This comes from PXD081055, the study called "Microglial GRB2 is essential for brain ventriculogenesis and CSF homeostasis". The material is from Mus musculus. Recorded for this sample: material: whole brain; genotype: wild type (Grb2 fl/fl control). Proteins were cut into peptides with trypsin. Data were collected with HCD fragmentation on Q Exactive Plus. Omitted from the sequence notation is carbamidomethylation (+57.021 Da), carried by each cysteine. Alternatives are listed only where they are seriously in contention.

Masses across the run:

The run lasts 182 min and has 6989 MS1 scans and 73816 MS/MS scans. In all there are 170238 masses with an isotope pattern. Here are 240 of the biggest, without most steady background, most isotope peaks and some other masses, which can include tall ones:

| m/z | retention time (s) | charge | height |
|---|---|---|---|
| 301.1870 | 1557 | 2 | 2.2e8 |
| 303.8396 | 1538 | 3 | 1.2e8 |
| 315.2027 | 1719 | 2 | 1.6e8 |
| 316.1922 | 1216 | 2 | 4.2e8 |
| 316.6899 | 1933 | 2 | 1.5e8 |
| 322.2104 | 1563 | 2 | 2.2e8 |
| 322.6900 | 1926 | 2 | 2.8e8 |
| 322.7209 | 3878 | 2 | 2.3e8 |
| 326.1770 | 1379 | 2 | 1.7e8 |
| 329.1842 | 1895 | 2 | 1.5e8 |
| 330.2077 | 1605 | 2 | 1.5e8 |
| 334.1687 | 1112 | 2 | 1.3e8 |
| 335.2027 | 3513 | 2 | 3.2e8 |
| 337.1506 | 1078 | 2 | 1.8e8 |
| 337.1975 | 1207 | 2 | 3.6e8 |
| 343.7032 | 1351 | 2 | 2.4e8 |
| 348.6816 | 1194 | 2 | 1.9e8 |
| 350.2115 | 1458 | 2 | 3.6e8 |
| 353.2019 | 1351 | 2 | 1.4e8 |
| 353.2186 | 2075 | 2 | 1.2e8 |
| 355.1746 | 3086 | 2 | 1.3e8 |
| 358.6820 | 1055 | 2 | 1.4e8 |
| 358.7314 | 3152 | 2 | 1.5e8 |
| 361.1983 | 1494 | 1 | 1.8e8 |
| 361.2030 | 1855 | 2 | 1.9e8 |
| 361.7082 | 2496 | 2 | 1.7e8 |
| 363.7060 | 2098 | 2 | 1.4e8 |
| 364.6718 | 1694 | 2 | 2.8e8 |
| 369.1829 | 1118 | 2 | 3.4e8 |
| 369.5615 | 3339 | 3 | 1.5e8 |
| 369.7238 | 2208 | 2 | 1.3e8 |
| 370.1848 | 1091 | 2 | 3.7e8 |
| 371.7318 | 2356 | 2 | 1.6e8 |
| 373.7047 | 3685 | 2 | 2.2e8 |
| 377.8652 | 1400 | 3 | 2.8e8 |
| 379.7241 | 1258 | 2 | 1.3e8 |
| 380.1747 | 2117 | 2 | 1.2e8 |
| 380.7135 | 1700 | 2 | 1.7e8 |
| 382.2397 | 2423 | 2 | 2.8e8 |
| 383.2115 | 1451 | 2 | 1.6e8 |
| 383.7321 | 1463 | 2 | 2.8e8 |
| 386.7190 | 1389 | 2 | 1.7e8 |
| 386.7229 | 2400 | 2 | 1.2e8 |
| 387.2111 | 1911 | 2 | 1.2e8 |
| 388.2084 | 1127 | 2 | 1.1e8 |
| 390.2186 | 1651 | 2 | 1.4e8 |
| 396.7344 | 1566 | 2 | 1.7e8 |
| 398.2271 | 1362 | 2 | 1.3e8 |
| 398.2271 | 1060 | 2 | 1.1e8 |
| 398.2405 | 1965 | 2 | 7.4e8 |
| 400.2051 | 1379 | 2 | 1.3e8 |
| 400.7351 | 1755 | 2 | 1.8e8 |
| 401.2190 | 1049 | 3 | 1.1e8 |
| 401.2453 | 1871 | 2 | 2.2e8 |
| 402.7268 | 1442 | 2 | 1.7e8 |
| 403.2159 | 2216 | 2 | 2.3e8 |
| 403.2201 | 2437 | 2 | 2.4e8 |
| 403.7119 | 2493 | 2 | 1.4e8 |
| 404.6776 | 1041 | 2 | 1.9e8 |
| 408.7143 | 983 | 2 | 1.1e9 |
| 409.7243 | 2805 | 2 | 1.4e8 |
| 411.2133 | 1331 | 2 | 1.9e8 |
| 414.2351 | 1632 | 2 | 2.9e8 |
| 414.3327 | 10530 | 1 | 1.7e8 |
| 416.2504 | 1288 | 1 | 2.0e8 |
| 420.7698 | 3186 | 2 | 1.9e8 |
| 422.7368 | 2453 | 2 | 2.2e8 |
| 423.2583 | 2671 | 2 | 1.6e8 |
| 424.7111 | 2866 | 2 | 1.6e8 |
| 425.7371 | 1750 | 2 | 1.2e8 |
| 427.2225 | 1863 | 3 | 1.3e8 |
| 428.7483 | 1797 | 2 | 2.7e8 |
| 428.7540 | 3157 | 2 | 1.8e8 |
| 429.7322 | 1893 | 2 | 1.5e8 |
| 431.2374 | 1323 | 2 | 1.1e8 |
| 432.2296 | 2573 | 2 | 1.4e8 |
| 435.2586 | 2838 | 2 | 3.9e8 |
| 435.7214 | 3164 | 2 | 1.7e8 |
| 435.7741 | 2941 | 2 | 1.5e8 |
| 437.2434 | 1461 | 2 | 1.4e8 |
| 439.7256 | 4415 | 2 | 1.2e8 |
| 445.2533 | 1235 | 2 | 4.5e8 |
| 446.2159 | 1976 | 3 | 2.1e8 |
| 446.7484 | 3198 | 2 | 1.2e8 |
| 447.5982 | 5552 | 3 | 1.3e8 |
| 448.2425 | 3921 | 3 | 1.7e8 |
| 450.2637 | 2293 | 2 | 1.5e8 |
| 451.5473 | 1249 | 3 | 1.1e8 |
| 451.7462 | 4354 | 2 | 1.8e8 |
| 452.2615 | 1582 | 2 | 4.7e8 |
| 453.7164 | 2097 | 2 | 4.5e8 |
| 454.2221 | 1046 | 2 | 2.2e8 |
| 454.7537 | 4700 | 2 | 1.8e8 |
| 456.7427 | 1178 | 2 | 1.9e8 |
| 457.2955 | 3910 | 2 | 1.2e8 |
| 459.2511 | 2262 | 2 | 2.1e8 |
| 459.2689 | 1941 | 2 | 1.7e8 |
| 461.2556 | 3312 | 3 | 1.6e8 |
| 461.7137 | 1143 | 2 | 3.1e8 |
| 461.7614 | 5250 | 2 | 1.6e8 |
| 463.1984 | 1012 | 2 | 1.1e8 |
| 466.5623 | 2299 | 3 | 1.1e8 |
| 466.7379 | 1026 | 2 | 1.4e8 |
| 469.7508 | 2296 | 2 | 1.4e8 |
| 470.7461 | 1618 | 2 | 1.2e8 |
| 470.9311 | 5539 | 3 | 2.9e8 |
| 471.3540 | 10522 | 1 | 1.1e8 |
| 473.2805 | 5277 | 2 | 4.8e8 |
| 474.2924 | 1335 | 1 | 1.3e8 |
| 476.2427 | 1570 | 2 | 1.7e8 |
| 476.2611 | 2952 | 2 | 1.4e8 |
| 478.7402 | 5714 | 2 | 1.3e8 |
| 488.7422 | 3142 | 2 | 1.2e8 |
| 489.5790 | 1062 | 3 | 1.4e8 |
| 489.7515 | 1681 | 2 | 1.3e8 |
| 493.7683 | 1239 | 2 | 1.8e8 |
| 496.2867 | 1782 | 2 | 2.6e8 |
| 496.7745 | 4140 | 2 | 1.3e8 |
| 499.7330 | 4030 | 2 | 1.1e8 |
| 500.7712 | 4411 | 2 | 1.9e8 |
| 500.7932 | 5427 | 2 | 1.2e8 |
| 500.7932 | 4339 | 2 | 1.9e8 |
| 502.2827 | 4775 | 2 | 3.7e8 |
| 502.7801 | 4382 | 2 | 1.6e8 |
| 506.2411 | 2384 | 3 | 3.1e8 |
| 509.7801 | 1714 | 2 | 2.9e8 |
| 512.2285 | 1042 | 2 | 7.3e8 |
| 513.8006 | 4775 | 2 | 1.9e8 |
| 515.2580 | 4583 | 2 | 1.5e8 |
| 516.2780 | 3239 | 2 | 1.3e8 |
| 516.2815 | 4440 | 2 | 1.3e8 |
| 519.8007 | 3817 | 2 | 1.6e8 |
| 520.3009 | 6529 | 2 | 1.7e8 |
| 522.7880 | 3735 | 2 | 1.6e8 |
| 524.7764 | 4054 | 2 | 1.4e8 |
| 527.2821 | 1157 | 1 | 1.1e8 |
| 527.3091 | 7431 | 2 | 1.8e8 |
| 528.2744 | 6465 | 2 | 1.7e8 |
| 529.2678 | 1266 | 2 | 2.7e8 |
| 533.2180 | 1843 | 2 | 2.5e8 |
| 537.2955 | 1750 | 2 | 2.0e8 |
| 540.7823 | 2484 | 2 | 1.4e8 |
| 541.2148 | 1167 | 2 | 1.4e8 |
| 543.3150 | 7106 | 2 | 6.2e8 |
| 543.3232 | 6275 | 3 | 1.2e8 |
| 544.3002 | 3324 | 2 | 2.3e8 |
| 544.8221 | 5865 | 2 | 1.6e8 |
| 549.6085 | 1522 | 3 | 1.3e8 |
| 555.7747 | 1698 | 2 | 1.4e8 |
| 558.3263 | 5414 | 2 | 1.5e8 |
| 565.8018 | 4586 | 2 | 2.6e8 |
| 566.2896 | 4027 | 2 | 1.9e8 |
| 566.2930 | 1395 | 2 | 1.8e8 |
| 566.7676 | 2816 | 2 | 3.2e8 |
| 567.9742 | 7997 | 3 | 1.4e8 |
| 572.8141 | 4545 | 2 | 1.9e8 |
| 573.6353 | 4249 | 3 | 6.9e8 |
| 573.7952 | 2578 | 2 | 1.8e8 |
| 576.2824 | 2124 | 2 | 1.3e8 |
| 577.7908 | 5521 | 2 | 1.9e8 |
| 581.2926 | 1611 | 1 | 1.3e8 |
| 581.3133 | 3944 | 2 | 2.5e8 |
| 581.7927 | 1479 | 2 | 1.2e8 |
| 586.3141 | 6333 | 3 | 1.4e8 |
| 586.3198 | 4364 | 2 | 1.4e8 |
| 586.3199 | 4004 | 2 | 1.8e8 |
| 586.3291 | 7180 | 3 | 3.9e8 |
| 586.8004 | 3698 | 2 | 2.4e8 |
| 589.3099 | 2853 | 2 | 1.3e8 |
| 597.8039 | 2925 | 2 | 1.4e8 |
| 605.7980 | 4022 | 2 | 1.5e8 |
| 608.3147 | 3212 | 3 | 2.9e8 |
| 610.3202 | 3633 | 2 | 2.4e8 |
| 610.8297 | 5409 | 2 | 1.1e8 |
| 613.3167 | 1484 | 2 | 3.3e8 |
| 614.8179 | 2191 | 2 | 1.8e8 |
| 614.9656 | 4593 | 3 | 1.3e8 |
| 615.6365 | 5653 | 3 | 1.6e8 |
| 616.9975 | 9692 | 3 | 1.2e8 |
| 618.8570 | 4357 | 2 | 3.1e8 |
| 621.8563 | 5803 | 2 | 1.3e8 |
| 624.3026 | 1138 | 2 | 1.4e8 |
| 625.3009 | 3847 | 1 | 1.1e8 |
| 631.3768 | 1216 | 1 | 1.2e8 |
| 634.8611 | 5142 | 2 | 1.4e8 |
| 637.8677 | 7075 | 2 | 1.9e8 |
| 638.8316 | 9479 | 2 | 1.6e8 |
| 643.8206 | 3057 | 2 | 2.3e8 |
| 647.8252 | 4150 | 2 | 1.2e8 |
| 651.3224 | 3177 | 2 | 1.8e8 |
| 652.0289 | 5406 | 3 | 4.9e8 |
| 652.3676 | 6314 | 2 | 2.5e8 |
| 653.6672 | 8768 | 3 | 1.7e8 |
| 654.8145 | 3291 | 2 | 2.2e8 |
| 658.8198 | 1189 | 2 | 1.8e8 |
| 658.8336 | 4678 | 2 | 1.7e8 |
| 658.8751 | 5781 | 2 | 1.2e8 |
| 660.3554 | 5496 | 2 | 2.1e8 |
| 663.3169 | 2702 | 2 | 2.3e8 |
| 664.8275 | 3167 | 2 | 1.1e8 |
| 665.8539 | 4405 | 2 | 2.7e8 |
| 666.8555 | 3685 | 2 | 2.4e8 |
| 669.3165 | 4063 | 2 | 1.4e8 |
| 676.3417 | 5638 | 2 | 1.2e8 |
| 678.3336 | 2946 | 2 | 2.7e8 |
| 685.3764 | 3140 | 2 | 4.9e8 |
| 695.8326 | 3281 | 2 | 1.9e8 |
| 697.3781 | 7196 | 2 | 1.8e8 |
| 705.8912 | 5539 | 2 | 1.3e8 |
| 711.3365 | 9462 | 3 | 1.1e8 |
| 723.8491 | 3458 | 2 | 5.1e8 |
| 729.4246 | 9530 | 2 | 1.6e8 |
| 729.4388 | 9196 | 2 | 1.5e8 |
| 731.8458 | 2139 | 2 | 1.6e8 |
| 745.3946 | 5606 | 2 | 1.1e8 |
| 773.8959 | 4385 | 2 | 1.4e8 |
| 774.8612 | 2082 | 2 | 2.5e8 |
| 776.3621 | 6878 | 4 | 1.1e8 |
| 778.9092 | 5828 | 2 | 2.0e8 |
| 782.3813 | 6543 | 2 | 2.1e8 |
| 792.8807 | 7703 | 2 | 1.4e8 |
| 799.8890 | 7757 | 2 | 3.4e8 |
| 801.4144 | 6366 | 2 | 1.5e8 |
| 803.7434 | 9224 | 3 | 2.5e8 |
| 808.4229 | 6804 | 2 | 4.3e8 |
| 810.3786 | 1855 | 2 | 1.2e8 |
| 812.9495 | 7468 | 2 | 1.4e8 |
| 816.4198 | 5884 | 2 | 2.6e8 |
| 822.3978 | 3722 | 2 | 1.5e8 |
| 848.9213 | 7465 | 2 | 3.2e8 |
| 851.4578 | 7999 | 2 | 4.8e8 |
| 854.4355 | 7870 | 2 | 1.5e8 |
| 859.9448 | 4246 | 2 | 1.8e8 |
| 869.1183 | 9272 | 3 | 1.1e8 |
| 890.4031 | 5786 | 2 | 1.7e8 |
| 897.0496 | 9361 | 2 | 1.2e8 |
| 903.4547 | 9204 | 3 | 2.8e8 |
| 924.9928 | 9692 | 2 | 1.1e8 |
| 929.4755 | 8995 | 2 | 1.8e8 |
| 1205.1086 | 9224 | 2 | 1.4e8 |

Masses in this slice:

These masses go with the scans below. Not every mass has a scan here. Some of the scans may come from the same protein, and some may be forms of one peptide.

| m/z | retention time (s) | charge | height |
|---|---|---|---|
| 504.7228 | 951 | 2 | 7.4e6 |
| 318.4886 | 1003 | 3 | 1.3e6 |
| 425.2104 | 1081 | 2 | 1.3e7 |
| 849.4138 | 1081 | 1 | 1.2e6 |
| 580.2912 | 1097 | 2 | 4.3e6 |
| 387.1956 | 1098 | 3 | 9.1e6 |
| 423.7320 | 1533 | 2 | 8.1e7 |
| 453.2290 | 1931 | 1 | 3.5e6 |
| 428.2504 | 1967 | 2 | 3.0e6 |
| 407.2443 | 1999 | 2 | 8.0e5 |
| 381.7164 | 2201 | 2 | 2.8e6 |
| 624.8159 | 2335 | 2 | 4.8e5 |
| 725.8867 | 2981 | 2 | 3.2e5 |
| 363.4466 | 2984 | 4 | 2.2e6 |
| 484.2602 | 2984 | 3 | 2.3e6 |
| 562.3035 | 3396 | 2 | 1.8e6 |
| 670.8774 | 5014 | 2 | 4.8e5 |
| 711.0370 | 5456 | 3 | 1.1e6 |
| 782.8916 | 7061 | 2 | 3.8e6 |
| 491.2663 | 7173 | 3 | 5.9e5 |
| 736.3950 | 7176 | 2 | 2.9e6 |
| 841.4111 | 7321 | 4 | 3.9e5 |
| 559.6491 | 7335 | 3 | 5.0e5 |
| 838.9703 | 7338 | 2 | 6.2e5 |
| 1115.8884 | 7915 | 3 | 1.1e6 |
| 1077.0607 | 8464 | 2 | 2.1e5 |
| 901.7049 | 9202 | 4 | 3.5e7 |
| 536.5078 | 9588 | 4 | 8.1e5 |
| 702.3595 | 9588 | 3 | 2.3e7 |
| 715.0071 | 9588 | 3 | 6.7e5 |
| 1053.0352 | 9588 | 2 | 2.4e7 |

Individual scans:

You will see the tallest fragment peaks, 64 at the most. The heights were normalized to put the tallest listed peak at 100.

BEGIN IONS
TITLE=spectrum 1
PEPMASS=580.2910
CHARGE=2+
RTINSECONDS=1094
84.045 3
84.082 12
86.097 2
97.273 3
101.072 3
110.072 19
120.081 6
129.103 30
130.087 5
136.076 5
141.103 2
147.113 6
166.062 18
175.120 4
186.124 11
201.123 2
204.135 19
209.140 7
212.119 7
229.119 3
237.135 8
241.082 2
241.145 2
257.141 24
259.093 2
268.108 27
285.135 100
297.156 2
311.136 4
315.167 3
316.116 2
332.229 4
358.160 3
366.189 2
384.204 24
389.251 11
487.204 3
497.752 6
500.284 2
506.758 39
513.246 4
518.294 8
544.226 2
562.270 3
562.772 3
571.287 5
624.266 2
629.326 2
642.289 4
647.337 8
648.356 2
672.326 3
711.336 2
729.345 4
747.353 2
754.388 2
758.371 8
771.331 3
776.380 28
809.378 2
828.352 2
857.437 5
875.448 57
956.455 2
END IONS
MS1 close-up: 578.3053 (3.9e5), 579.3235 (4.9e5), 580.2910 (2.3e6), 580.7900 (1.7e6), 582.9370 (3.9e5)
Ion assignments: {"y(1) +K": 147.113, "y(2) +G": 204.135, "y(3) +K": 332.229, "y(4) +G": 389.251, "y(5) +E": 518.294, "y(6) +E": 647.337, "y(7) +E": 776.380, "y(8) +V": 875.448, "y(9)++ +H": 506.758, "b(2) +FH": 285.135, "b(3) +V": 384.204, "b(4) +E": 513.246, "b(5) +E": 642.289, "b(6) +E": 771.331, "b(7) +G": 828.352, "b(8) +K": 956.455, "y(1)-H2O": 129.103, "y(1)-NH3": 130.087, "y(2)-H2O": 186.124, "y(5)-H2O": 500.284, "y(6)-H2O": 629.326, "y(6)-H2O++": 315.167, "y(7)-H2O": 758.371, "y(8)-H2O": 857.437, "y(9)-H2O++": 497.752, "b(3)-H2O": 366.189, "a(2)": 257.141, "precursor-H2O++": 571.287, "int(VE-CO)": 201.123, "int(HV-CO)": 209.140, "int(VE)": 229.119, "int(HV)": 237.135, "int(EE-H2O)": 241.082, "int(EE)": 259.093, "int(EEG)": 316.116, "int(VEE)": 358.160, "int(VEEE)": 487.204, "E-H2O immonium": 84.045, "K-NH3 immonium": 84.082, "H immonium": 110.072, "F immonium": 120.081}
Proposed sequence: FHVEEEGKGK - 0.99

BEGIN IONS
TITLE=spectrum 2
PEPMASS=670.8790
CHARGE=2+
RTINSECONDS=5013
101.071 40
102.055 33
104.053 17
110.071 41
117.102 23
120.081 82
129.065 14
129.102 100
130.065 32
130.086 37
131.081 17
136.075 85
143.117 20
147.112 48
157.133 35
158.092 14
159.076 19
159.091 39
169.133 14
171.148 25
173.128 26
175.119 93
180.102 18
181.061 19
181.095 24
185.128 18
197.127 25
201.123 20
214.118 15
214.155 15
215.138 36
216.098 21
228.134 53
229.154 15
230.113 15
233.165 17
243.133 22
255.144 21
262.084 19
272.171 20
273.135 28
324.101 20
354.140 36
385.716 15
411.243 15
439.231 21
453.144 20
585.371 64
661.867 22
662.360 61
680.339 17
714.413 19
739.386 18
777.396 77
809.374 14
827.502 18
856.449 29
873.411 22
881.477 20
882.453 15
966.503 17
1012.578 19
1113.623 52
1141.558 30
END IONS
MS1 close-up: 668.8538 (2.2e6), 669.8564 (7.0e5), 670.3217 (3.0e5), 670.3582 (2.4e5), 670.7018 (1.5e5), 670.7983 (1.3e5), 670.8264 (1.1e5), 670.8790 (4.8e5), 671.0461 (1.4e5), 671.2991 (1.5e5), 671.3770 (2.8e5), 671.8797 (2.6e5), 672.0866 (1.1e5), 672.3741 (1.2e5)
Ion assignments: {"y(1) +R": 175.119, "y(5)": 585.371, "y(6) +E": 714.413, "y(7) +L": 827.502, "y(9) +GQ": 1012.578, "y(10) +T": 1113.623, "b(2) +VQ": 228.134, "y(1)-NH3": 158.092, "precursor-H2O++": 661.867, "precursor-NH3++": 662.360, "Q immonium": 101.071, "E immonium": 102.055}
Proposed sequence: VQTGQLEPLLSR - 0.99

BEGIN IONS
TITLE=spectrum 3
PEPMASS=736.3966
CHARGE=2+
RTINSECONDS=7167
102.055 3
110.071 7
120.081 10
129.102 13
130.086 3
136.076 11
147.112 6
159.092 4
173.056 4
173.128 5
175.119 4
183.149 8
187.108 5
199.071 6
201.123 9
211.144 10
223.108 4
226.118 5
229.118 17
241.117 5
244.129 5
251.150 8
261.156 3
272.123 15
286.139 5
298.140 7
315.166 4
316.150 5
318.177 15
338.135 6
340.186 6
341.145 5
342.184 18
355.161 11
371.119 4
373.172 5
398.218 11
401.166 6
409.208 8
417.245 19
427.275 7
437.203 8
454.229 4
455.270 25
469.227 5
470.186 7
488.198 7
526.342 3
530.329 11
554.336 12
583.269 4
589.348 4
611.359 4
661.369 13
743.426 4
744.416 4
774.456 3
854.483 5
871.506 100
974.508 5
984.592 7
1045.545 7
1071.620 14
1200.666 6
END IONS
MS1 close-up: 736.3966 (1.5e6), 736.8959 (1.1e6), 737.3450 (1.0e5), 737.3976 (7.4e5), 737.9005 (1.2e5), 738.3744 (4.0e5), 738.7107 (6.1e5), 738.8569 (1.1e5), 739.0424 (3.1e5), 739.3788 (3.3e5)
Ion assignments: {"y(1) +K": 147.112, "y(2) +N": 261.156, "y(3) +G": 318.177, "y(4) +V": 417.245, "y(5) +L": 530.329, "y(6) +M": 661.369, "y(7) +I": 774.456, "y(8) +P": 871.506, "y(9) +I": 984.592, "y(10) +S": 1071.620, "y(11) +E": 1200.666, "b(2) +GD": 173.056, "b(3) +V": 272.123, "b(4) +E": 401.166, "b(5) +S": 488.198, "y(1)-H2O": 129.102, "y(1)-NH3": 130.086, "y(8)-NH3": 854.483, "b(5)-H2O": 470.186, "b(6)-H2O": 583.269, "a(3)": 244.129, "a(4)": 373.172, "int(SI-CO)": 173.128, "int(IP-CO)": 183.149, "int(SI)": 201.123, "int(IP)": 211.144, "int(VE)": 229.118, "int(VES-H2O)": 298.140, "int(VES)": 316.150, "int(PIM)": 342.184, "int(IPIM)": 455.270, "int(PIMLV)": 554.336, "int(PIMLVG)": 611.359, "E immonium": 102.055}
Proposed sequence: GDVESIPIMLVGNK - 0.99

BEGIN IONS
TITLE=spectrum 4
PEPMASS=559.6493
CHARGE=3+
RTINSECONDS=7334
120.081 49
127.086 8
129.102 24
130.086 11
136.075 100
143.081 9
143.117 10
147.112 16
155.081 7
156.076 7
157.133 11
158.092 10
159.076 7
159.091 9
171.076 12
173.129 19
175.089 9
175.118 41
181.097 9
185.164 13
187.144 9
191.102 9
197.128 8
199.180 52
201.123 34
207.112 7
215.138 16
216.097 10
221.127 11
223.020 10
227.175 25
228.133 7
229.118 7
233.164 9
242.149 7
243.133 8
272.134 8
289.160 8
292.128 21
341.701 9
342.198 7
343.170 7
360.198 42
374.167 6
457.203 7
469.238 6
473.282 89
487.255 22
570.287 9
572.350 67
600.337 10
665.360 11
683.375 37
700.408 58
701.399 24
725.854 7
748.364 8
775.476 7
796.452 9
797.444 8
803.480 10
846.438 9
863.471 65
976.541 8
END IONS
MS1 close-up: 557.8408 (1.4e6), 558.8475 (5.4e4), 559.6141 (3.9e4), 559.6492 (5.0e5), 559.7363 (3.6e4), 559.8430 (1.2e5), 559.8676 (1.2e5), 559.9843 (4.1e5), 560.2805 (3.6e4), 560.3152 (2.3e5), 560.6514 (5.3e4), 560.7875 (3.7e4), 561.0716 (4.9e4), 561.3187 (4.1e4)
Ion assignments: {"y(1) +R": 175.118, "y(2) +N": 289.160, "y(3) +A": 360.198, "y(4) +I": 473.282, "y(5) +V": 572.350, "y(6) +Q": 700.408, "y(7) +Y": 863.471, "b(2) +IL": 227.175, "b(6)": 600.337, "y(1)-NH3": 158.092, "y(2)-NH3": 272.134, "y(3)-NH3": 343.170, "y(6)-NH3++": 342.198, "y(7)-NH3": 846.438, "b(7)-H2O": 683.375, "b(8)-H2O": 796.452, "b(8)-NH3": 797.444, "a(2)": 199.180, "int(SA)": 159.076, "int(LT-CO)": 187.144, "int(LT-H2O)": 197.128, "int(LT)": 215.138, "int(NT)": 216.097, "int(QV)": 228.133, "int(YQ)": 292.128, "int(TSAN)": 374.167, "Y immonium": 136.075}
Proposed sequence: ILTSANTLYQVIANR - 0.99

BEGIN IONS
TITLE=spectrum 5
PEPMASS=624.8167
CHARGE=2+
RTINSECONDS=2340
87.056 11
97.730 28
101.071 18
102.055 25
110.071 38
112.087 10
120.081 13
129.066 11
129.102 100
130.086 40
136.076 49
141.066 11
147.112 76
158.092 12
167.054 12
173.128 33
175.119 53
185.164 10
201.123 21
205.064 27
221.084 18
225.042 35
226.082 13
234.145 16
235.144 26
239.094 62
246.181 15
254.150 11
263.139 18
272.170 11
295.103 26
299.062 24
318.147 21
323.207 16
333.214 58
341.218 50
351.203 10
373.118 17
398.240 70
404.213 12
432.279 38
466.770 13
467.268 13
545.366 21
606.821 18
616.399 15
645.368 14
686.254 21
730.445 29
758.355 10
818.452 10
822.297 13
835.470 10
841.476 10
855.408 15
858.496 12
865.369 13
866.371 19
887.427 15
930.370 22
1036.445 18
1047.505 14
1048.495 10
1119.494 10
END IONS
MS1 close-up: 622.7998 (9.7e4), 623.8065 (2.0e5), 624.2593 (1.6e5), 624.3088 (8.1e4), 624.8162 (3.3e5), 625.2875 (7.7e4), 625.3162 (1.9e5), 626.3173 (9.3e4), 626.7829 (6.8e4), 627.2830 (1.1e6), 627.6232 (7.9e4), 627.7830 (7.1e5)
Ion assignments: {"y(1) +K": 147.112, "y(2) +V": 246.181, "y(3) +S": 333.214, "y(4) +V": 432.279, "y(5) +I": 545.366, "y(6) +A": 616.399, "y(7) +N": 730.445, "y(8) +Q": 858.496, "y(1)-H2O": 129.102, "y(1)-NH3": 130.086, "y(8)-NH3": 841.476, "b(2)-H2O": 226.082, "b(3)-H2O": 373.118, "b(6)-H2O": 686.254, "a(1)": 102.055, "int(NAIV)": 398.240, "N immonium": 87.056, "Q immonium": 101.071}
Proposed sequence: ENM[+15.9949]QNAIVSVK - 0.99

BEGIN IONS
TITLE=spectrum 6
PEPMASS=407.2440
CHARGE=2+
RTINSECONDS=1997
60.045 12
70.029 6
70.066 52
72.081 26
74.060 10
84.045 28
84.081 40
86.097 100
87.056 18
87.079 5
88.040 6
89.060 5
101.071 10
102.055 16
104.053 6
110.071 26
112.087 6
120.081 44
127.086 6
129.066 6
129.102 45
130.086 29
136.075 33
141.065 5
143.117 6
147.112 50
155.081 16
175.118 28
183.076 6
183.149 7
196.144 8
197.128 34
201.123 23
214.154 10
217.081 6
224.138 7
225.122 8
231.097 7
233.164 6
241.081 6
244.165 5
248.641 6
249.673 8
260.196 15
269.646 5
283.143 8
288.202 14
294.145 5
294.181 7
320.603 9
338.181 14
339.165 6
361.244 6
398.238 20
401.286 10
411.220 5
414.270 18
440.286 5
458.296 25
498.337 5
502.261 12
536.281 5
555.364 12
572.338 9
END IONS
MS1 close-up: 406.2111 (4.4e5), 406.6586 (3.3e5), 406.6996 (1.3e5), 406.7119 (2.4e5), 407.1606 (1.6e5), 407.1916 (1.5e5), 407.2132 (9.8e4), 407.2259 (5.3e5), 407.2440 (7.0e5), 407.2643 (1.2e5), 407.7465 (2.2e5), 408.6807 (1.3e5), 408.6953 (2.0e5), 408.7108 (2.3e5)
Ion assignments: {"y(1) +K": 147.112, "y(2) +L": 260.196, "y(3) +T": 361.244, "y(4) +P": 458.296, "y(5) +N": 572.338, "y(1)-H2O": 129.102, "y(1)-NH3": 130.086, "y(4)-H2O": 440.286, "b(2)-H2O": 224.138, "b(2)-NH3": 225.122, "b(3)-H2O": 338.181, "b(3)-NH3": 339.165, "b(5)-H2O": 536.281, "a(1)": 101.071, "a(2)": 214.154, "precursor-H2O++": 398.238, "P immonium": 70.066, "T immonium": 74.060, "Q-NH3 immonium": 84.045, "K-NH3 immonium": 84.081, "L/I immonium": 86.097, "N immonium": 87.056}
Proposed sequence: QLNPTLK - 0.99

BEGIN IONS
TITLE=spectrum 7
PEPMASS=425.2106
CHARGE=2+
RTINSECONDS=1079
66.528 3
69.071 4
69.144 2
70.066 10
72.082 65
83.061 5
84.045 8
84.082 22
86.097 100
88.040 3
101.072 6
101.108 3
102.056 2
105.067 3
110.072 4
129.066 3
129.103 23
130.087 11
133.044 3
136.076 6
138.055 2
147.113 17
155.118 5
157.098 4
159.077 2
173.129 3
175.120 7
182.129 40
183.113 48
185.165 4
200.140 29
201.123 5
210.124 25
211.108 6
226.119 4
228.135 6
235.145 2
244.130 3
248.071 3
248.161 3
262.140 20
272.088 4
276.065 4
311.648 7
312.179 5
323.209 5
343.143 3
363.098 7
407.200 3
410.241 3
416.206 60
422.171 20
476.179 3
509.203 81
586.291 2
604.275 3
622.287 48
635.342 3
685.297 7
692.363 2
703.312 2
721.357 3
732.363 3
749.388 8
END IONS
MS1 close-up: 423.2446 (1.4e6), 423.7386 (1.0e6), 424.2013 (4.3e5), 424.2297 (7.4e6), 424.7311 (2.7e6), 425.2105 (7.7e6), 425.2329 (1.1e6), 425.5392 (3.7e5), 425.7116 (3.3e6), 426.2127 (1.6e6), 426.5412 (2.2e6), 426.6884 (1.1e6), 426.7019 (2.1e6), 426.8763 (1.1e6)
Ion assignments: {"y(1) +K": 147.113, "y(2) +D": 262.140, "y(3) +C": 422.171, "y(4) +S": 509.203, "y(5) +I": 622.287, "y(5)++": 311.648, "y(6) +V": 721.357, "b(2) +QV": 228.135, "b(6)": 703.312, "y(1)-H2O": 129.103, "y(1)-NH3": 130.087, "y(2)-H2O": 244.130, "y(5)-H2O": 604.275, "b(2)-H2O": 210.124, "b(2)-NH3": 211.108, "b(3)-H2O": 323.209, "b(4)-H2O": 410.241, "b(6)-H2O": 685.297, "a(1)": 101.072, "a(2)": 200.140, "precursor-H2O++": 416.206, "int(IS-CO)": 173.129, "int(IS-H2O)": 183.113, "int(IS)": 201.123, "int(SC)": 248.071, "int(CD)": 276.065, "int(SCD)": 363.098, "int(ISCD)": 476.179, "V immonium": 72.082, "Q-NH3 immonium": 84.045, "K-NH3 immonium": 84.082, "L/I immonium": 86.097, "D immonium": 88.040, "K immonium": 101.108, "C(cam) immonium": 133.044}
Proposed sequence: QVISCDK - 0.99

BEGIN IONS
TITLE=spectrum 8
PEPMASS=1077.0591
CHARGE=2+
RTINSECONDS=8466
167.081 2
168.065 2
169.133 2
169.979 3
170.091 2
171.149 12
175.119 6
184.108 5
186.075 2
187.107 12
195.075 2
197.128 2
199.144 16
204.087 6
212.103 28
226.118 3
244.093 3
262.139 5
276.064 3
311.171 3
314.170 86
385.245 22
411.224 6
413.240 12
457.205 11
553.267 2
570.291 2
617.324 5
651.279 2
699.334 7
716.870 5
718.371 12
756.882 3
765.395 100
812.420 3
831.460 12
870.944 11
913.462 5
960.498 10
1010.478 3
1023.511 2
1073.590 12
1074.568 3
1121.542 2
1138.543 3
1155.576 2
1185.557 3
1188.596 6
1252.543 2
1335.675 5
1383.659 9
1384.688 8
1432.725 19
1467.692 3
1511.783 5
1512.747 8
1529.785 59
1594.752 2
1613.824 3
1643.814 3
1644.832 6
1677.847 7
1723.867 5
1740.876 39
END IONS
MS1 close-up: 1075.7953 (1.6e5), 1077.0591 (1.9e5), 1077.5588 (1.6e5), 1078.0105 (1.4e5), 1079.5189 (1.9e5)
Ion assignments: {"y(2) +DK": 262.139, "y(5) +NQL": 617.324, "y(6) +T": 718.371, "y(7) +L": 831.460, "y(8) +E": 960.498, "y(9) +L": 1073.590, "y(10) +D": 1188.596, "y(11) +F": 1335.675, "y(12) +P": 1432.725, "y(12)++": 716.870, "y(13) +P": 1529.785, "y(13)++": 765.395, "y(14) +N": 1643.814, "y(15) +P": 1740.876, "y(15)++": 870.944, "b(2) +VV": 199.144, "b(3) +D": 314.170, "b(4) +V": 413.240, "y(13)-H2O": 1511.783, "y(13)-NH3": 1512.747, "y(13)-NH3++": 756.882, "a(2)": 171.149, "a(4)": 385.245, "int(VP-CO)": 169.133, "int(PN-CO)": 184.108, "int(VP)": 197.128, "int(PN)": 212.103, "int(VPN)": 311.171, "int(VDVP)": 411.224, "int(PPFD)": 457.205, "int(PPFDL)": 570.291, "int(PPFDLE)": 699.334}
Proposed sequence: VVDVPNPPFDLELTNQLDK - 0.99
Apparently also in the isolation window: QDSFPISLEQAVTDAAM[+15.9949]TSK [z=2] - b(2) 244.093, y(5) 553.267, y(10) 1010.478, y(11) 1138.543, y(14) 1467.692

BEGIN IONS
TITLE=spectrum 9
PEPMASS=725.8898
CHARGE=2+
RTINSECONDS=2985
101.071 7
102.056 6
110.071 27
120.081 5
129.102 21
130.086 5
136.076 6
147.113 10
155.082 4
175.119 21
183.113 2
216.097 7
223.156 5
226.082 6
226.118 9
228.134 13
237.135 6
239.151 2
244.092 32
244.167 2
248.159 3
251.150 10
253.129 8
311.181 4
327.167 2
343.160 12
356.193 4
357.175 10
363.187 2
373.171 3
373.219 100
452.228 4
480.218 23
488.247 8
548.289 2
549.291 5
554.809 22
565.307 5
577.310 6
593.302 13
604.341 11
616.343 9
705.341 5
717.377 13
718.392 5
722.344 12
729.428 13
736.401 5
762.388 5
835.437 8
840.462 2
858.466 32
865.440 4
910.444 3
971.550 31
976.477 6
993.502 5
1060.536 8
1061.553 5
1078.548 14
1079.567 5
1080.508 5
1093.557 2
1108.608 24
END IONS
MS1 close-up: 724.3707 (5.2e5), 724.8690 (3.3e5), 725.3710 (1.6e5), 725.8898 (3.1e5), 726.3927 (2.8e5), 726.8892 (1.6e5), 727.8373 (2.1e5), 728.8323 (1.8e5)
Ion assignments: {"y(1) +R": 175.119, "y(3) +PT": 373.219, "y(4) +D": 488.247, "y(5) +K": 616.343, "y(6) +I": 729.428, "y(7) +E": 858.466, "y(8) +L": 971.550, "y(9) +H": 1108.608, "y(9)++": 554.809, "y(10)++ +V": 604.341, "b(2) +NE": 244.092, "b(3) +V": 343.160, "b(4) +H": 480.218, "b(5) +L": 593.302, "b(6) +E": 722.344, "b(7) +I": 835.437, "b(9) +KD": 1078.548, "y(3)-NH3": 356.193, "y(7)-H2O": 840.462, "b(2)-H2O": 226.082, "b(9)-H2O": 1060.536, "a(2)": 216.097, "a(5)": 565.307, "precursor-NH3++": 717.377, "int(HL-CO)": 223.156, "int(VH)": 237.135, "int(HL)": 251.150, "E immonium": 102.056, "H immonium": 110.071}
Proposed sequence: NEVHLEIKDPTR - 0.99

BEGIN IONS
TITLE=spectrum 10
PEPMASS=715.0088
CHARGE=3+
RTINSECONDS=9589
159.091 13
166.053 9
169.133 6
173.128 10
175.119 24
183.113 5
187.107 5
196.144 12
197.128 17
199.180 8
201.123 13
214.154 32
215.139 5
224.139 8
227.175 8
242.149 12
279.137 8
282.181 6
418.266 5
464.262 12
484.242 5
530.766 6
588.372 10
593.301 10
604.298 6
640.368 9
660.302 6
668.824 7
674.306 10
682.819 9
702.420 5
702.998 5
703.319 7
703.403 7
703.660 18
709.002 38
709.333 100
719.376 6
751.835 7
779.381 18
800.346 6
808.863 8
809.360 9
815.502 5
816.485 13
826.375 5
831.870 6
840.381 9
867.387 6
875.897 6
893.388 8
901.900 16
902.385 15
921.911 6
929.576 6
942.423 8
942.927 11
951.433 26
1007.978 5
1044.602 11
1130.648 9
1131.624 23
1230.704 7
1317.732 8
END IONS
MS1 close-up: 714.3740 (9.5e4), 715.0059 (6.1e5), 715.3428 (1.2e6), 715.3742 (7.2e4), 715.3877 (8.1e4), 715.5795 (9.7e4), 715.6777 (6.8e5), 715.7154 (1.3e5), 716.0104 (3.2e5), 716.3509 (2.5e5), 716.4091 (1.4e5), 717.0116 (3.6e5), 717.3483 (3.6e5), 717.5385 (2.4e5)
Ion assignments: {"y(1) +R": 175.119, "y(4) +AFA": 464.262, "y(5) +E": 593.301, "y(6) +W": 779.381, "y(13)++": 751.835, "y(14)++ +N": 808.863, "y(15)++ +W": 901.900, "y(16)++ +V": 951.433, "y(17)++ +I": 1007.978, "b(2) +QI": 242.149, "y(14)-NH3++": 800.346, "y(15)-NH3++": 893.388, "y(16)-H2O++": 942.423, "y(16)-NH3++": 942.927, "b(2)-H2O": 224.139, "a(2)": 214.154, "precursor-H2O+++": 709.002, "precursor-NH3+++": 709.333, "int(PV-CO)": 169.133, "int(PV)": 197.128, "W immonium": 159.091, "y(14)++ isotope": 809.360}
Proposed sequence: QIVWNGPVGVFEWEAFAR plus a calcium ion in place of two protons (+37.947 Da), site not determined - 0.90

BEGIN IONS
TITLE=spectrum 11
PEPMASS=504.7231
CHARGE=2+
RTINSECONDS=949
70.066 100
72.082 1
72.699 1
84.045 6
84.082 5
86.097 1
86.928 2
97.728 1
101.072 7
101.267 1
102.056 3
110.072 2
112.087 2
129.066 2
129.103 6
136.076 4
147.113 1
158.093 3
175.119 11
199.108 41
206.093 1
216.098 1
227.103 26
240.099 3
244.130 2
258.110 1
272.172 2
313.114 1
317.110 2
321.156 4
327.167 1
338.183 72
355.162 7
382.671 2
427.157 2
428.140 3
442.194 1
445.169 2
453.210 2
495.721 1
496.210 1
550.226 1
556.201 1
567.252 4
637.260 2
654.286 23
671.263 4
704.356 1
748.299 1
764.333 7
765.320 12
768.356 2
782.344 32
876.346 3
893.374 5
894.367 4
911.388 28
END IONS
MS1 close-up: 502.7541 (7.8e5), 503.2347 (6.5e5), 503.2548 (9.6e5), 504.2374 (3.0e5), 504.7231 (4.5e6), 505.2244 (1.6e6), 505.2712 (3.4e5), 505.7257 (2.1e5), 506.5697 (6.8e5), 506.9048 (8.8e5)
Ion assignments: {"y(1) +R": 175.119, "y(2) +Y": 338.183, "y(3) +D": 453.210, "y(4) +N": 567.252, "y(5) +S": 654.286, "y(6) +Q": 782.344, "y(7) +E": 911.388, "b(2) +PE": 227.103, "b(3) +Q": 355.162, "b(4) +S": 442.194, "b(6) +ND": 671.263, "y(1)-NH3": 158.093, "y(2)-NH3": 321.156, "y(4)-NH3": 550.226, "y(5)-NH3": 637.260, "y(6)-H2O": 764.333, "y(6)-NH3": 765.320, "y(6)-H2O++": 382.671, "y(7)-H2O": 893.374, "y(7)-NH3": 894.367, "a(2)": 199.108, "a(3)": 327.167, "precursor-H2O++": 495.721, "precursor-NH3++": 496.210, "int(QS)": 216.098, "int(EQ-H2O)": 240.099, "int(EQ)": 258.110, "int(SND)": 317.110, "int(QSND)": 445.169, "P immonium": 70.066, "E-H2O immonium": 84.045, "Q immonium": 101.072, "E immonium": 102.056, "R-NH3 immonium": 112.087, "Y immonium": 136.076}
Proposed sequence: PEQSNDYR - 0.99

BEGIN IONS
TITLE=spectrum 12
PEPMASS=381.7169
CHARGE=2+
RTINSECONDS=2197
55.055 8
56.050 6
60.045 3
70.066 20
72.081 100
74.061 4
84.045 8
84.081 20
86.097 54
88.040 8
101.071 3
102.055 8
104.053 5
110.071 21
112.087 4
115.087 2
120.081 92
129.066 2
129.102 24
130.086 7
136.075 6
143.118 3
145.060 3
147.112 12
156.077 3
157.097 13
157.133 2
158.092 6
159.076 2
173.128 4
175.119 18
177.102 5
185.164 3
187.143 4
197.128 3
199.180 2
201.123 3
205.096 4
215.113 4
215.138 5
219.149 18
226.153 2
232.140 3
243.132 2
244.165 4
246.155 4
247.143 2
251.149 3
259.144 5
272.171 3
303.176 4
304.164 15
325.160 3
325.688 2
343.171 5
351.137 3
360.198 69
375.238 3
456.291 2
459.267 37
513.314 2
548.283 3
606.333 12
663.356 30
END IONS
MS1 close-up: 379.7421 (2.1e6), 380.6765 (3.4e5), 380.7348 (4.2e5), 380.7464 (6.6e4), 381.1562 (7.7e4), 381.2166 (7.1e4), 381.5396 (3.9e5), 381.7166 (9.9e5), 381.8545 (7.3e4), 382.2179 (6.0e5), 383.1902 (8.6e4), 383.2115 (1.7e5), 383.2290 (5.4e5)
Ion assignments: {"y(1) +R": 175.119, "y(2) +G": 232.140, "y(3) +A": 303.176, "y(4) +G": 360.198, "y(5) +V": 459.267, "y(6) +F": 606.333, "y(7) +G": 663.356, "b(2) +VG": 157.097, "b(3) +F": 304.164, "y(1)-NH3": 158.092, "y(2)-NH3": 215.113, "y(4)-NH3": 343.171, "a(2)": 129.102, "int(GA-CO)": 101.071, "int(GA)": 129.066, "int(GF-CO)": 177.102, "int(GF)": 205.096, "int(FV-CO)": 219.149, "int(FV)": 247.143, "V immonium": 72.081, "R-NH3 immonium": 112.087, "F immonium": 120.081}
Proposed sequence: VGFVGAGR - 0.99

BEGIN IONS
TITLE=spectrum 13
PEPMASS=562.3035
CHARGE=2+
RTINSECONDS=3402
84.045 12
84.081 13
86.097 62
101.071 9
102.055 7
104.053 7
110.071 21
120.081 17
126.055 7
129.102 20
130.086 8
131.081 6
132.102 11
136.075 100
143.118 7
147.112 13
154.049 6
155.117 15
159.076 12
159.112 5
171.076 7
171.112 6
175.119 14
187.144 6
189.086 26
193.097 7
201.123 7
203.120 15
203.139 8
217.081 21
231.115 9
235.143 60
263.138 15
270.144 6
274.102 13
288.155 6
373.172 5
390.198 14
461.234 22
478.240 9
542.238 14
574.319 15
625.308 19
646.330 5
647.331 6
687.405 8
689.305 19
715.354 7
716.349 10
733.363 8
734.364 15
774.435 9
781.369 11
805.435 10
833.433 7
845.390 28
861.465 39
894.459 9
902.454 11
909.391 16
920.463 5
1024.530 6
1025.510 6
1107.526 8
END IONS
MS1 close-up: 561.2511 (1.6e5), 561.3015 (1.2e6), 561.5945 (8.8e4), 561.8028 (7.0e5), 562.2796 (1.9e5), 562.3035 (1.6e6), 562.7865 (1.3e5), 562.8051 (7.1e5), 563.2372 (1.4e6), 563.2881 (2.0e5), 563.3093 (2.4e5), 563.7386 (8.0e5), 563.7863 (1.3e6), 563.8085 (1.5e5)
Ion assignments: {"y(1) +K": 147.112, "y(3) +NE": 390.198, "y(4) +A": 461.234, "y(5) +L": 574.319, "y(6) +L": 687.405, "y(7) +S": 774.435, "y(8) +S": 861.465, "y(9) +Y": 1024.530, "b(2) +VY": 263.138, "y(1)-H2O": 129.102, "y(1)-NH3": 130.086, "y(3)-NH3": 373.172, "a(2)": 235.143, "int(SL)": 201.123, "int(SSL-H2O)": 270.144, "int(SSL)": 288.155, "E-H2O immonium": 84.045, "K-NH3 immonium": 84.081, "L/I immonium": 86.097, "E immonium": 102.055, "Y immonium": 136.075}
Proposed sequence: VYSSLLANEK - 0.99
Apparently also in the isolation window: SEGYFGM[+15.9949]YR [z=2] - y(1) 175.119, b(2) 217.081, b(3) 274.102, y(4) 542.238, y(5) 689.305, y(7) 909.391

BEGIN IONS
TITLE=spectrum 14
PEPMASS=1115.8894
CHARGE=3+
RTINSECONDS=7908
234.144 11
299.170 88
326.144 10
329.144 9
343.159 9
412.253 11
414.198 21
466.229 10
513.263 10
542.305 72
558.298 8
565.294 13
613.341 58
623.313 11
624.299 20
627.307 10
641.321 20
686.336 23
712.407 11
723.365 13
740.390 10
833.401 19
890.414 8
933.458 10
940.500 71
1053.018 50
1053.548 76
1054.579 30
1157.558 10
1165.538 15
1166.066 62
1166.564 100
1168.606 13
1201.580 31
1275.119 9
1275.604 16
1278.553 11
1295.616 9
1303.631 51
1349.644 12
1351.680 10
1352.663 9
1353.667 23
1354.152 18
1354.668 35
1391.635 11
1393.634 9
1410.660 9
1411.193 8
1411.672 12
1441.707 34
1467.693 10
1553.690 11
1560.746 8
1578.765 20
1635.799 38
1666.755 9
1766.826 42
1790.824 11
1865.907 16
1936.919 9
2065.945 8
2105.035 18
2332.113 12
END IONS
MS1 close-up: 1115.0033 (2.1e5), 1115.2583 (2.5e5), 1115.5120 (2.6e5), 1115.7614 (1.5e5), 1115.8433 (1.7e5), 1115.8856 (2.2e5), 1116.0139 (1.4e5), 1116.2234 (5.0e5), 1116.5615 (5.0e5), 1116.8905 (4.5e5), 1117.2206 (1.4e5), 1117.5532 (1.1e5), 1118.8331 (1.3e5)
Ion assignments: {"y(5)": 542.305, "y(6) +A": 613.341, "y(7) +V": 712.407, "y(9) +PM": 940.500, "y(11) +DL": 1168.606, "y(13) +GE": 1354.668, "y(14) +S": 1441.707, "y(15) +H": 1578.765, "y(16) +G": 1635.799, "y(17) +M": 1766.826, "y(18) +V": 1865.907, "y(18)++": 933.458, "y(19) +A": 1936.919, "y(21) +PA": 2105.035, "y(21)++": 1053.018, "y(23)++ +PE": 1166.066, "y(24)++ +A": 1201.580, "y(25)++ +F": 1275.119, "y(26)++ +G": 1303.631, "y(28)++ +DV": 1410.660, "y(29)++ +N": 1467.693, "b(3) +VQA": 299.170, "b(4) +L": 412.253, "b(6) +ND": 641.321, "b(7) +V": 740.390, "y(15)-H2O": 1560.746, "y(23)-NH3++": 1157.558, "b(6)-H2O": 623.313, "b(6)-NH3": 624.299, "b(7)-NH3": 723.365, "int(NDV)": 329.144, "int(LND)": 343.159, "int(ALND)": 414.198, "int(PEPAA)": 466.229, "int(PEPAAV)": 565.294, "y(23)++ isotope": 1166.564}
Proposed sequence: VQALNDVGFAPEPAAVMGHSGEDLPMVAPGNVR - 0.90

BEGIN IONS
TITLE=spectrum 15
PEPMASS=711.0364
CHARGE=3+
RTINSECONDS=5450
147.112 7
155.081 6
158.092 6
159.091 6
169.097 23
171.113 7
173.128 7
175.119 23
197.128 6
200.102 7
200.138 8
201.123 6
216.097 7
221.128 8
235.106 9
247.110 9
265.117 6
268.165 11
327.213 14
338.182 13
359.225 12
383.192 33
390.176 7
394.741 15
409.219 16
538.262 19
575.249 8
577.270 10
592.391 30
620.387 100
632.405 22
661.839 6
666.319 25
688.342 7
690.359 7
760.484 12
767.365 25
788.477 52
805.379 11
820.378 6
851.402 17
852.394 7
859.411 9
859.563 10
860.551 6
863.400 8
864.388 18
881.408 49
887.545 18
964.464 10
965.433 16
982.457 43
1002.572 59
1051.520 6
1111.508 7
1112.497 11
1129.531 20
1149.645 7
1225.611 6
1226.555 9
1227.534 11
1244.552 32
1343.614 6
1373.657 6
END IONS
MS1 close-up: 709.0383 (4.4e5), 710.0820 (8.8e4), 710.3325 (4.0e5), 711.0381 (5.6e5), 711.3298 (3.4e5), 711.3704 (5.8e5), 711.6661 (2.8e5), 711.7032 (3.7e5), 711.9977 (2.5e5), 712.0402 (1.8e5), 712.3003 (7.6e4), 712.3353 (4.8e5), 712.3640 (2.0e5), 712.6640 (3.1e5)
Ion assignments: {"y(1) +R": 175.119, "y(2) +Y": 338.182, "y(3) +A": 409.219, "y(4) +E": 538.262, "y(5) +Q": 666.319, "y(6) +T": 767.365, "y(7) +N": 881.408, "y(8) +T": 982.457, "y(9) +F": 1129.531, "y(10) +D": 1244.552, "y(11) +V": 1343.614, "b(2) +AV": 171.113, "b(3) +R": 327.213, "b(6) +PPV": 620.387, "b(7)++ +P": 359.225, "b(8) +A": 788.477, "b(8)++": 394.741, "b(9) +V": 887.545, "b(10) +D": 1002.572, "b(11) +F": 1149.645, "y(1)-NH3": 158.092, "y(7)-H2O": 863.400, "y(7)-NH3": 864.388, "y(8)-NH3": 965.433, "y(9)-H2O": 1111.508, "y(9)-NH3": 1112.497, "y(10)-NH3": 1227.534, "a(6)": 592.391, "a(8)": 760.484, "int(PA)": 169.097, "int(PV)": 197.128, "int(TN)": 216.097, "int(AY)": 235.106, "int(VPA)": 268.165, "int(PAVD)": 383.192}
Proposed sequence: AVRPPVPAVDFTNTQEAYR - 0.99

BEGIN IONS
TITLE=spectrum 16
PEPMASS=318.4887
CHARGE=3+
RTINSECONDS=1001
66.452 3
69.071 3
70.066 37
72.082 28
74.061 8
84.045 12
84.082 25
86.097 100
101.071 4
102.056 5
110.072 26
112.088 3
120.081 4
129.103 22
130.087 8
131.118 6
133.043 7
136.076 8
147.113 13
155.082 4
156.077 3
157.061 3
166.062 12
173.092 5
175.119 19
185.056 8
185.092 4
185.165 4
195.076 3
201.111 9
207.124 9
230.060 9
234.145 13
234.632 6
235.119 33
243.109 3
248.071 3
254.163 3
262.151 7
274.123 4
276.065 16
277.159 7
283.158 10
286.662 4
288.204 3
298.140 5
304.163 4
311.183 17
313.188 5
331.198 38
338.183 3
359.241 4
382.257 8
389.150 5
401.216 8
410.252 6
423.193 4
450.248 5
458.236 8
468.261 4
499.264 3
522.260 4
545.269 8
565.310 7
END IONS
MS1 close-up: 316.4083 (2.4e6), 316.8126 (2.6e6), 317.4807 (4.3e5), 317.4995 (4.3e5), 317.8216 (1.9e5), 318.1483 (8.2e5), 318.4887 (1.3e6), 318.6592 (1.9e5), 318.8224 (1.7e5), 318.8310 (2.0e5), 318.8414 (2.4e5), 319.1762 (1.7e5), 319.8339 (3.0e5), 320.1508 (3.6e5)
Ion assignments: {"y(1) +K": 147.113, "y(1)++": 74.061, "y(2) +S": 234.145, "y(3) +P": 331.198, "y(4) +H": 468.261, "y(4)++": 234.632, "y(5) +P": 565.310, "y(5)++": 283.158, "b(2) +LC": 274.123, "b(3) +D": 389.150, "y(1)-H2O": 129.103, "y(1)-NH3": 130.087, "y(3)-H2O": 313.188, "y(4)-H2O": 450.248, "int(PS)": 185.092, "int(PH-CO)": 207.124, "int(PH)": 235.119, "int(CD-CO)": 248.071, "int(CD)": 276.065, "P immonium": 70.066, "K-NH3 immonium": 84.082, "L/I immonium": 86.097, "H immonium": 110.072, "C(cam) immonium": 133.043}
Proposed sequence: LCDPHPSK - 0.99

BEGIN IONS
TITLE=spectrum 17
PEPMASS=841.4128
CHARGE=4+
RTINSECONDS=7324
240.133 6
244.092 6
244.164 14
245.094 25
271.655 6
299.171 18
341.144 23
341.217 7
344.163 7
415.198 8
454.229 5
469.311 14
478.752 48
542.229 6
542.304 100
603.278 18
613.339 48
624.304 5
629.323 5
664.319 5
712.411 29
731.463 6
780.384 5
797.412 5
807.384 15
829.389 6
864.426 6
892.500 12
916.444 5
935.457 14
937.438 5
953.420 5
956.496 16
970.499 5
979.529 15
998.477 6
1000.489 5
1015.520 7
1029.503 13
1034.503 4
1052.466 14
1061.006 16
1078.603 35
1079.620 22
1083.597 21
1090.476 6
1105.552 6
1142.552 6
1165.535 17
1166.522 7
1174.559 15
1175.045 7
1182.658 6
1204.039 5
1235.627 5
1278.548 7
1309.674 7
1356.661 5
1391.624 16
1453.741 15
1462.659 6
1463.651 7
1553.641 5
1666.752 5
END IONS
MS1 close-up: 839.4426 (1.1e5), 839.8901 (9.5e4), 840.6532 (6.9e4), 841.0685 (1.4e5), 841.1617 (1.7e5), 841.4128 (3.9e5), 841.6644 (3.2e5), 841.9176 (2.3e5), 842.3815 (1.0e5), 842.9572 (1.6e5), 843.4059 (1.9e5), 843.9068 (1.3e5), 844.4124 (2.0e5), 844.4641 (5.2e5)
Ion assignments: {"y(5)": 542.304, "y(5)++": 271.655, "y(6) +A": 613.339, "y(7) +V": 712.411, "y(9) +PM[+15.9949]": 956.496, "y(9)++": 478.752, "y(21)++": 1061.006, "b(3) +VQA": 299.171, "b(8)": 797.412, "b(10) +FA": 1015.520, "y(9)-CH4SO": 892.500, "y(23)-NH3++": 1165.535, "b(6)-NH3": 624.304, "b(8)-NH3": 780.384, "int(PAA)": 240.133, "int(PM[+15.9949]V)": 344.163, "int(PM[+15.9949]VA)": 415.198}
Proposed sequence: VQALNDVGFAPEPAAVMGHSGEDLPM[+15.9949]VAPGNVR with an M+1 precursor - 0.90

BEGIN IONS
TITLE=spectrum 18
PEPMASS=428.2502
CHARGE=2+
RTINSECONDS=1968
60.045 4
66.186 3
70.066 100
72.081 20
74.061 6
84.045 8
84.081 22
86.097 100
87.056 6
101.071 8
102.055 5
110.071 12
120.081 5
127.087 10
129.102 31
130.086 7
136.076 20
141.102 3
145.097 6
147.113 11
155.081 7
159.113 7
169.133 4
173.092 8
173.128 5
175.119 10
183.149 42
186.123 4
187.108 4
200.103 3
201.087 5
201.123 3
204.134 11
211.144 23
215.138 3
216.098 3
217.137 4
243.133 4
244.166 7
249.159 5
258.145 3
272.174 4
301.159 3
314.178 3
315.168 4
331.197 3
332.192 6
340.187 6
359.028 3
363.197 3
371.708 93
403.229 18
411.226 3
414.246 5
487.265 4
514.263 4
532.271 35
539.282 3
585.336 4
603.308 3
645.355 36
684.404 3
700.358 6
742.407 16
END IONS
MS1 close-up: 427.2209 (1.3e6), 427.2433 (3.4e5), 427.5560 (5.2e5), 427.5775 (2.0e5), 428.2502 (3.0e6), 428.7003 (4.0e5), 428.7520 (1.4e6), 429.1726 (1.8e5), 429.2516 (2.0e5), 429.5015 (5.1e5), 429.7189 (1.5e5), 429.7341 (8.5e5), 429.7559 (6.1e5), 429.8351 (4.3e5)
Ion assignments: {"y(1) +K": 147.113, "y(2) +G": 204.134, "y(3) +Q": 332.192, "y(4) +A": 403.229, "y(5) +E": 532.271, "y(6) +L": 645.355, "y(7) +P": 742.407, "y(7)++": 371.708, "b(2) +LP": 211.144, "y(1)-H2O": 129.102, "y(1)-NH3": 130.086, "y(2)-H2O": 186.123, "y(2)-NH3": 187.108, "y(3)-NH3": 315.168, "y(5)-H2O": 514.263, "y(6)-H2O++": 314.178, "y(7)-NH3++": 363.197, "a(2)": 183.149, "int(EA-CO)": 173.092, "int(AQ)": 200.103, "int(EA)": 201.087, "int(LE-CO)": 215.138, "int(LE)": 243.133, "int(PLE)": 340.187, "int(PLEA)": 411.226, "int(PLEAQ)": 539.282, "P immonium": 70.066, "E-H2O immonium": 84.045, "K-NH3 immonium": 84.081, "L/I immonium": 86.097, "Q immonium": 101.071, "E immonium": 102.055}
Proposed sequence: LPLEAQGK - 0.99

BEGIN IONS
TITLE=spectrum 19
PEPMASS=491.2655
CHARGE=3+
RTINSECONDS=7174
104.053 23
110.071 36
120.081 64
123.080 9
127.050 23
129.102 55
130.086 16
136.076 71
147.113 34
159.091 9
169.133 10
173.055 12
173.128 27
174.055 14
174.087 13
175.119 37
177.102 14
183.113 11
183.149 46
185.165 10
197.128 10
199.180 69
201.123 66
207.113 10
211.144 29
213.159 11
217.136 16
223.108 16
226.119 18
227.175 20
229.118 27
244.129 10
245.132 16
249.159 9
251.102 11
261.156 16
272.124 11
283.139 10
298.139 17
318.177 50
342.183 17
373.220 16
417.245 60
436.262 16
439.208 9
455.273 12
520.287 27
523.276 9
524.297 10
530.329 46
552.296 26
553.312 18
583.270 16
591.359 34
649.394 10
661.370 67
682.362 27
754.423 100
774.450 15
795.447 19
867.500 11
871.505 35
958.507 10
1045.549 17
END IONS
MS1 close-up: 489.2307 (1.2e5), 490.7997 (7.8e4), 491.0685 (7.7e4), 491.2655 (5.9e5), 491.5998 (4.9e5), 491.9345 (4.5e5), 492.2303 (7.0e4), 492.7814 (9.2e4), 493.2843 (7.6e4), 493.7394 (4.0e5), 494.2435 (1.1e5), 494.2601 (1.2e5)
Same neutral mass as scan 3, at another charge and at about the same time. Recurring here: that scan's y(1), y(2), y(3), y(4), y(5), y(6), y(7) and y(8).
Ion assignments: {"y(1) +K": 147.113, "y(2) +N": 261.156, "y(3) +G": 318.177, "y(4) +V": 417.245, "y(5) +L": 530.329, "y(6) +M": 661.370, "y(7) +I": 774.450, "y(8) +P": 871.505, "b(2) +GD": 173.055, "b(3) +V": 272.124, "y(1)-H2O": 129.102, "y(1)-NH3": 130.086, "b(6)-H2O": 583.270, "a(3)": 244.129, "int(PIM)": 342.183, "M immonium": 104.053}
Proposed sequence: GDVESIPIMLVGNK - 0.80 or GSVEDIPIMLVGNK - 0.15

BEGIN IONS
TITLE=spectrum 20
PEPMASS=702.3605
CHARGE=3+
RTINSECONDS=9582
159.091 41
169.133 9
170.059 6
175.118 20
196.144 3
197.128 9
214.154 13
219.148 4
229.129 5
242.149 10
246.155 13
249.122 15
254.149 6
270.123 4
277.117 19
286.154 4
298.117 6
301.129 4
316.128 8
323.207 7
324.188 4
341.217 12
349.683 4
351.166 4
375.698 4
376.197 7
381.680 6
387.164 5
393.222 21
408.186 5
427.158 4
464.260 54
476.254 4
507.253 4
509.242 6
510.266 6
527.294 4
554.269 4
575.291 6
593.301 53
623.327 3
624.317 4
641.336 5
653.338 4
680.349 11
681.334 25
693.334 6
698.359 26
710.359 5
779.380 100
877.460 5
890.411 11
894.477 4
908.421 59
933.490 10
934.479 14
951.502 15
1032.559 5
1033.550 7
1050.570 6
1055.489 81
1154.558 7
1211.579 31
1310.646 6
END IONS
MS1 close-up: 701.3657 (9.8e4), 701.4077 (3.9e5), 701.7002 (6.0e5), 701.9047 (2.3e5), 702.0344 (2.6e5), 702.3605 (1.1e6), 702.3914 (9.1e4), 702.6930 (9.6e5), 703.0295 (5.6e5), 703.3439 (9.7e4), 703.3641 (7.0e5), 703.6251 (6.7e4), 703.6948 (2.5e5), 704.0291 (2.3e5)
Against scan 10, this peptide measures about 37.94 Da lighter. The peaks in common include scan 10's b(2), y(1), y(4), y(5) and y(6).
Ion assignments: {"y(1) +R": 175.118, "y(2) +A": 246.155, "y(3) +F": 393.222, "y(4) +A": 464.260, "y(5) +E": 593.301, "y(6) +W": 779.380, "y(7) +E": 908.421, "y(8) +F": 1055.489, "y(9) +V": 1154.558, "y(10) +G": 1211.579, "y(11) +V": 1310.646, "b(2) +QI": 242.149, "b(3) +V": 341.217, "b(4) +W": 527.294, "b(5) +N": 641.336, "b(6) +G": 698.359, "b(8) +PV": 894.477, "b(9) +G": 951.502, "b(10) +V": 1050.570, "y(2)-NH3": 229.129, "y(3)-NH3": 376.197, "y(5)-H2O": 575.291, "y(6)-NH3++": 381.680, "y(7)-H2O": 890.411, "b(3)-H2O": 323.207, "b(3)-NH3": 324.188, "b(4)-NH3": 510.266, "b(5)-H2O": 623.327, "b(5)-NH3": 624.317, "b(6)-H2O": 680.349, "b(6)-NH3": 681.334, "b(8)-NH3": 877.460, "b(9)-H2O": 933.490, "b(9)-NH3": 934.479, "b(10)-H2O": 1032.559, "b(10)-NH3": 1033.550, "a(2)": 214.154, "int(PV-CO)": 169.133, "int(PV)": 197.128, "int(FE-CO)": 249.122, "int(GPV)": 254.149, "int(FE)": 277.117, "int(VW)": 286.154, "int(EW-H2O)": 298.117, "int(WN)": 301.129, "int(EW)": 316.128, "int(WEA)": 387.164, "W immonium": 159.091}
Proposed sequence: QIVWNGPVGVFEWEAFAR - 0.99

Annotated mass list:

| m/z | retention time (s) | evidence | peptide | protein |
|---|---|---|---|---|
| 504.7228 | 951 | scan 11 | PEQSNDYR | Diras2 (or a close relative) |
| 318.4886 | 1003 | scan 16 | LCDPHPSK | Ube3a |
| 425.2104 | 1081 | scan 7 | QVISCDK | Diras2 (or a close relative) |
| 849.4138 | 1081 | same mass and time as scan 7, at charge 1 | QVISCDK | Diras2 (or a close relative) |
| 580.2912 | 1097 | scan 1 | FHVEEEGKGK | Pgk1 (or a close relative) |
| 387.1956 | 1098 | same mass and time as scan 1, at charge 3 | FHVEEEGKGK | Pgk1 (or a close relative) |
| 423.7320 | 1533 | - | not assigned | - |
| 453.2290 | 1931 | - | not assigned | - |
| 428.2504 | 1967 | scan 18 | LPLEAQGK | Ube3a |
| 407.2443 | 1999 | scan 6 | QLNPTLK | Plcl1 |
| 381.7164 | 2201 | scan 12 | VGFVGAGR | Pycr3 |
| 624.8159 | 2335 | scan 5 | ENM[+15.9949]QNAIVSVK | Plcl1 |
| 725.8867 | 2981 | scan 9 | NEVHLEIKDPTR | Nrcam |
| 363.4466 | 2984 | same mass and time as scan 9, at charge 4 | NEVHLEIKDPTR | Nrcam |
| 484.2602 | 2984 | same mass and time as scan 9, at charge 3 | NEVHLEIKDPTR | Nrcam |
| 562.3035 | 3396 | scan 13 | VYSSLLANEK | Ube3a |
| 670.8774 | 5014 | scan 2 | VQTGQLEPLLSR | Prodh |
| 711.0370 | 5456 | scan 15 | AVRPPVPAVDFTNTQEAYR | Prodh |
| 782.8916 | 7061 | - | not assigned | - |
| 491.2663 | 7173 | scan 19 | GDVESIPIMLVGNK (uncertain) | Diras2, if the peptide is right |
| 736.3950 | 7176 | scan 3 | GDVESIPIMLVGNK | Diras2 |
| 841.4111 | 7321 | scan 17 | VQALNDVGFAPEPAAVMGHSGEDLPM[+15.9949]VAPGNVR with an M+1 precursor | Nrcam |
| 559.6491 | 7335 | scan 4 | ILTSANTLYQVIANR | Nrcam |
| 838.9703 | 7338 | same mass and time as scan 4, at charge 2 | ILTSANTLYQVIANR | Nrcam |
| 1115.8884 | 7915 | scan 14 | VQALNDVGFAPEPAAVMGHSGEDLPMVAPGNVR | Nrcam |
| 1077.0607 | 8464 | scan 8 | VVDVPNPPFDLELTNQLDK | a variant or close relative of Nrcam |
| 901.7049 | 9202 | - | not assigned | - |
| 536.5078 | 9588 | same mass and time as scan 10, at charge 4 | QIVWNGPVGVFEWEAFAR + a calcium ion in place of two protons (+37.947 Da) (site open) | Pgk1 |
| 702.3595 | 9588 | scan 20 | QIVWNGPVGVFEWEAFAR | Pgk1 |
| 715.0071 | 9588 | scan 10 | QIVWNGPVGVFEWEAFAR with a calcium ion in place of two protons (+37.947 Da); the site is not settled | Pgk1 |
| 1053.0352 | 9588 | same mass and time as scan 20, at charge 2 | QIVWNGPVGVFEWEAFAR | Pgk1 |

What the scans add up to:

- Scans 1, 10 and 20: 2 peptides of Phosphoglycerate kinase 1 (Pgk1, P09411). These scans cover residues 124-133 and 333-350 of its 417 residues. 1 of the peptides could also come from a close relative.
- Scans 2 and 15: 2 peptides of Proline dehydrogenase 1, mitochondrial (Prodh, Q9WU79). These scans cover residues 44-62 and 335-346 of its 599 residues.
- Scans 3, 7 and 11: 3 peptides of GTP-binding protein Di-Ras2 (Diras2, Q5PR73). These scans cover residues 2-9, 46-52 and 109-122 of its 199 residues. 2 of the peptides could also come from a close relative. Scan 19 may belong here too.
- Scans 4, 8, 9, 14 and 17: 4 peptides of Neuronal cell adhesion molecule (Nrcam, Q810U4) or of its close relatives.
- Scans 5 and 6: 2 peptides of Inactive phospholipase C-like protein 1 (Plcl1, Q3USB7). These scans cover residues 271-277 and 903-913 of its 1096 residues.
- Scans 13, 16 and 18: 3 peptides of Ubiquitin-protein ligase E3A (Ube3a, O08759). These scans cover residues 80-87, 237-246 and 311-318 of its 870 residues.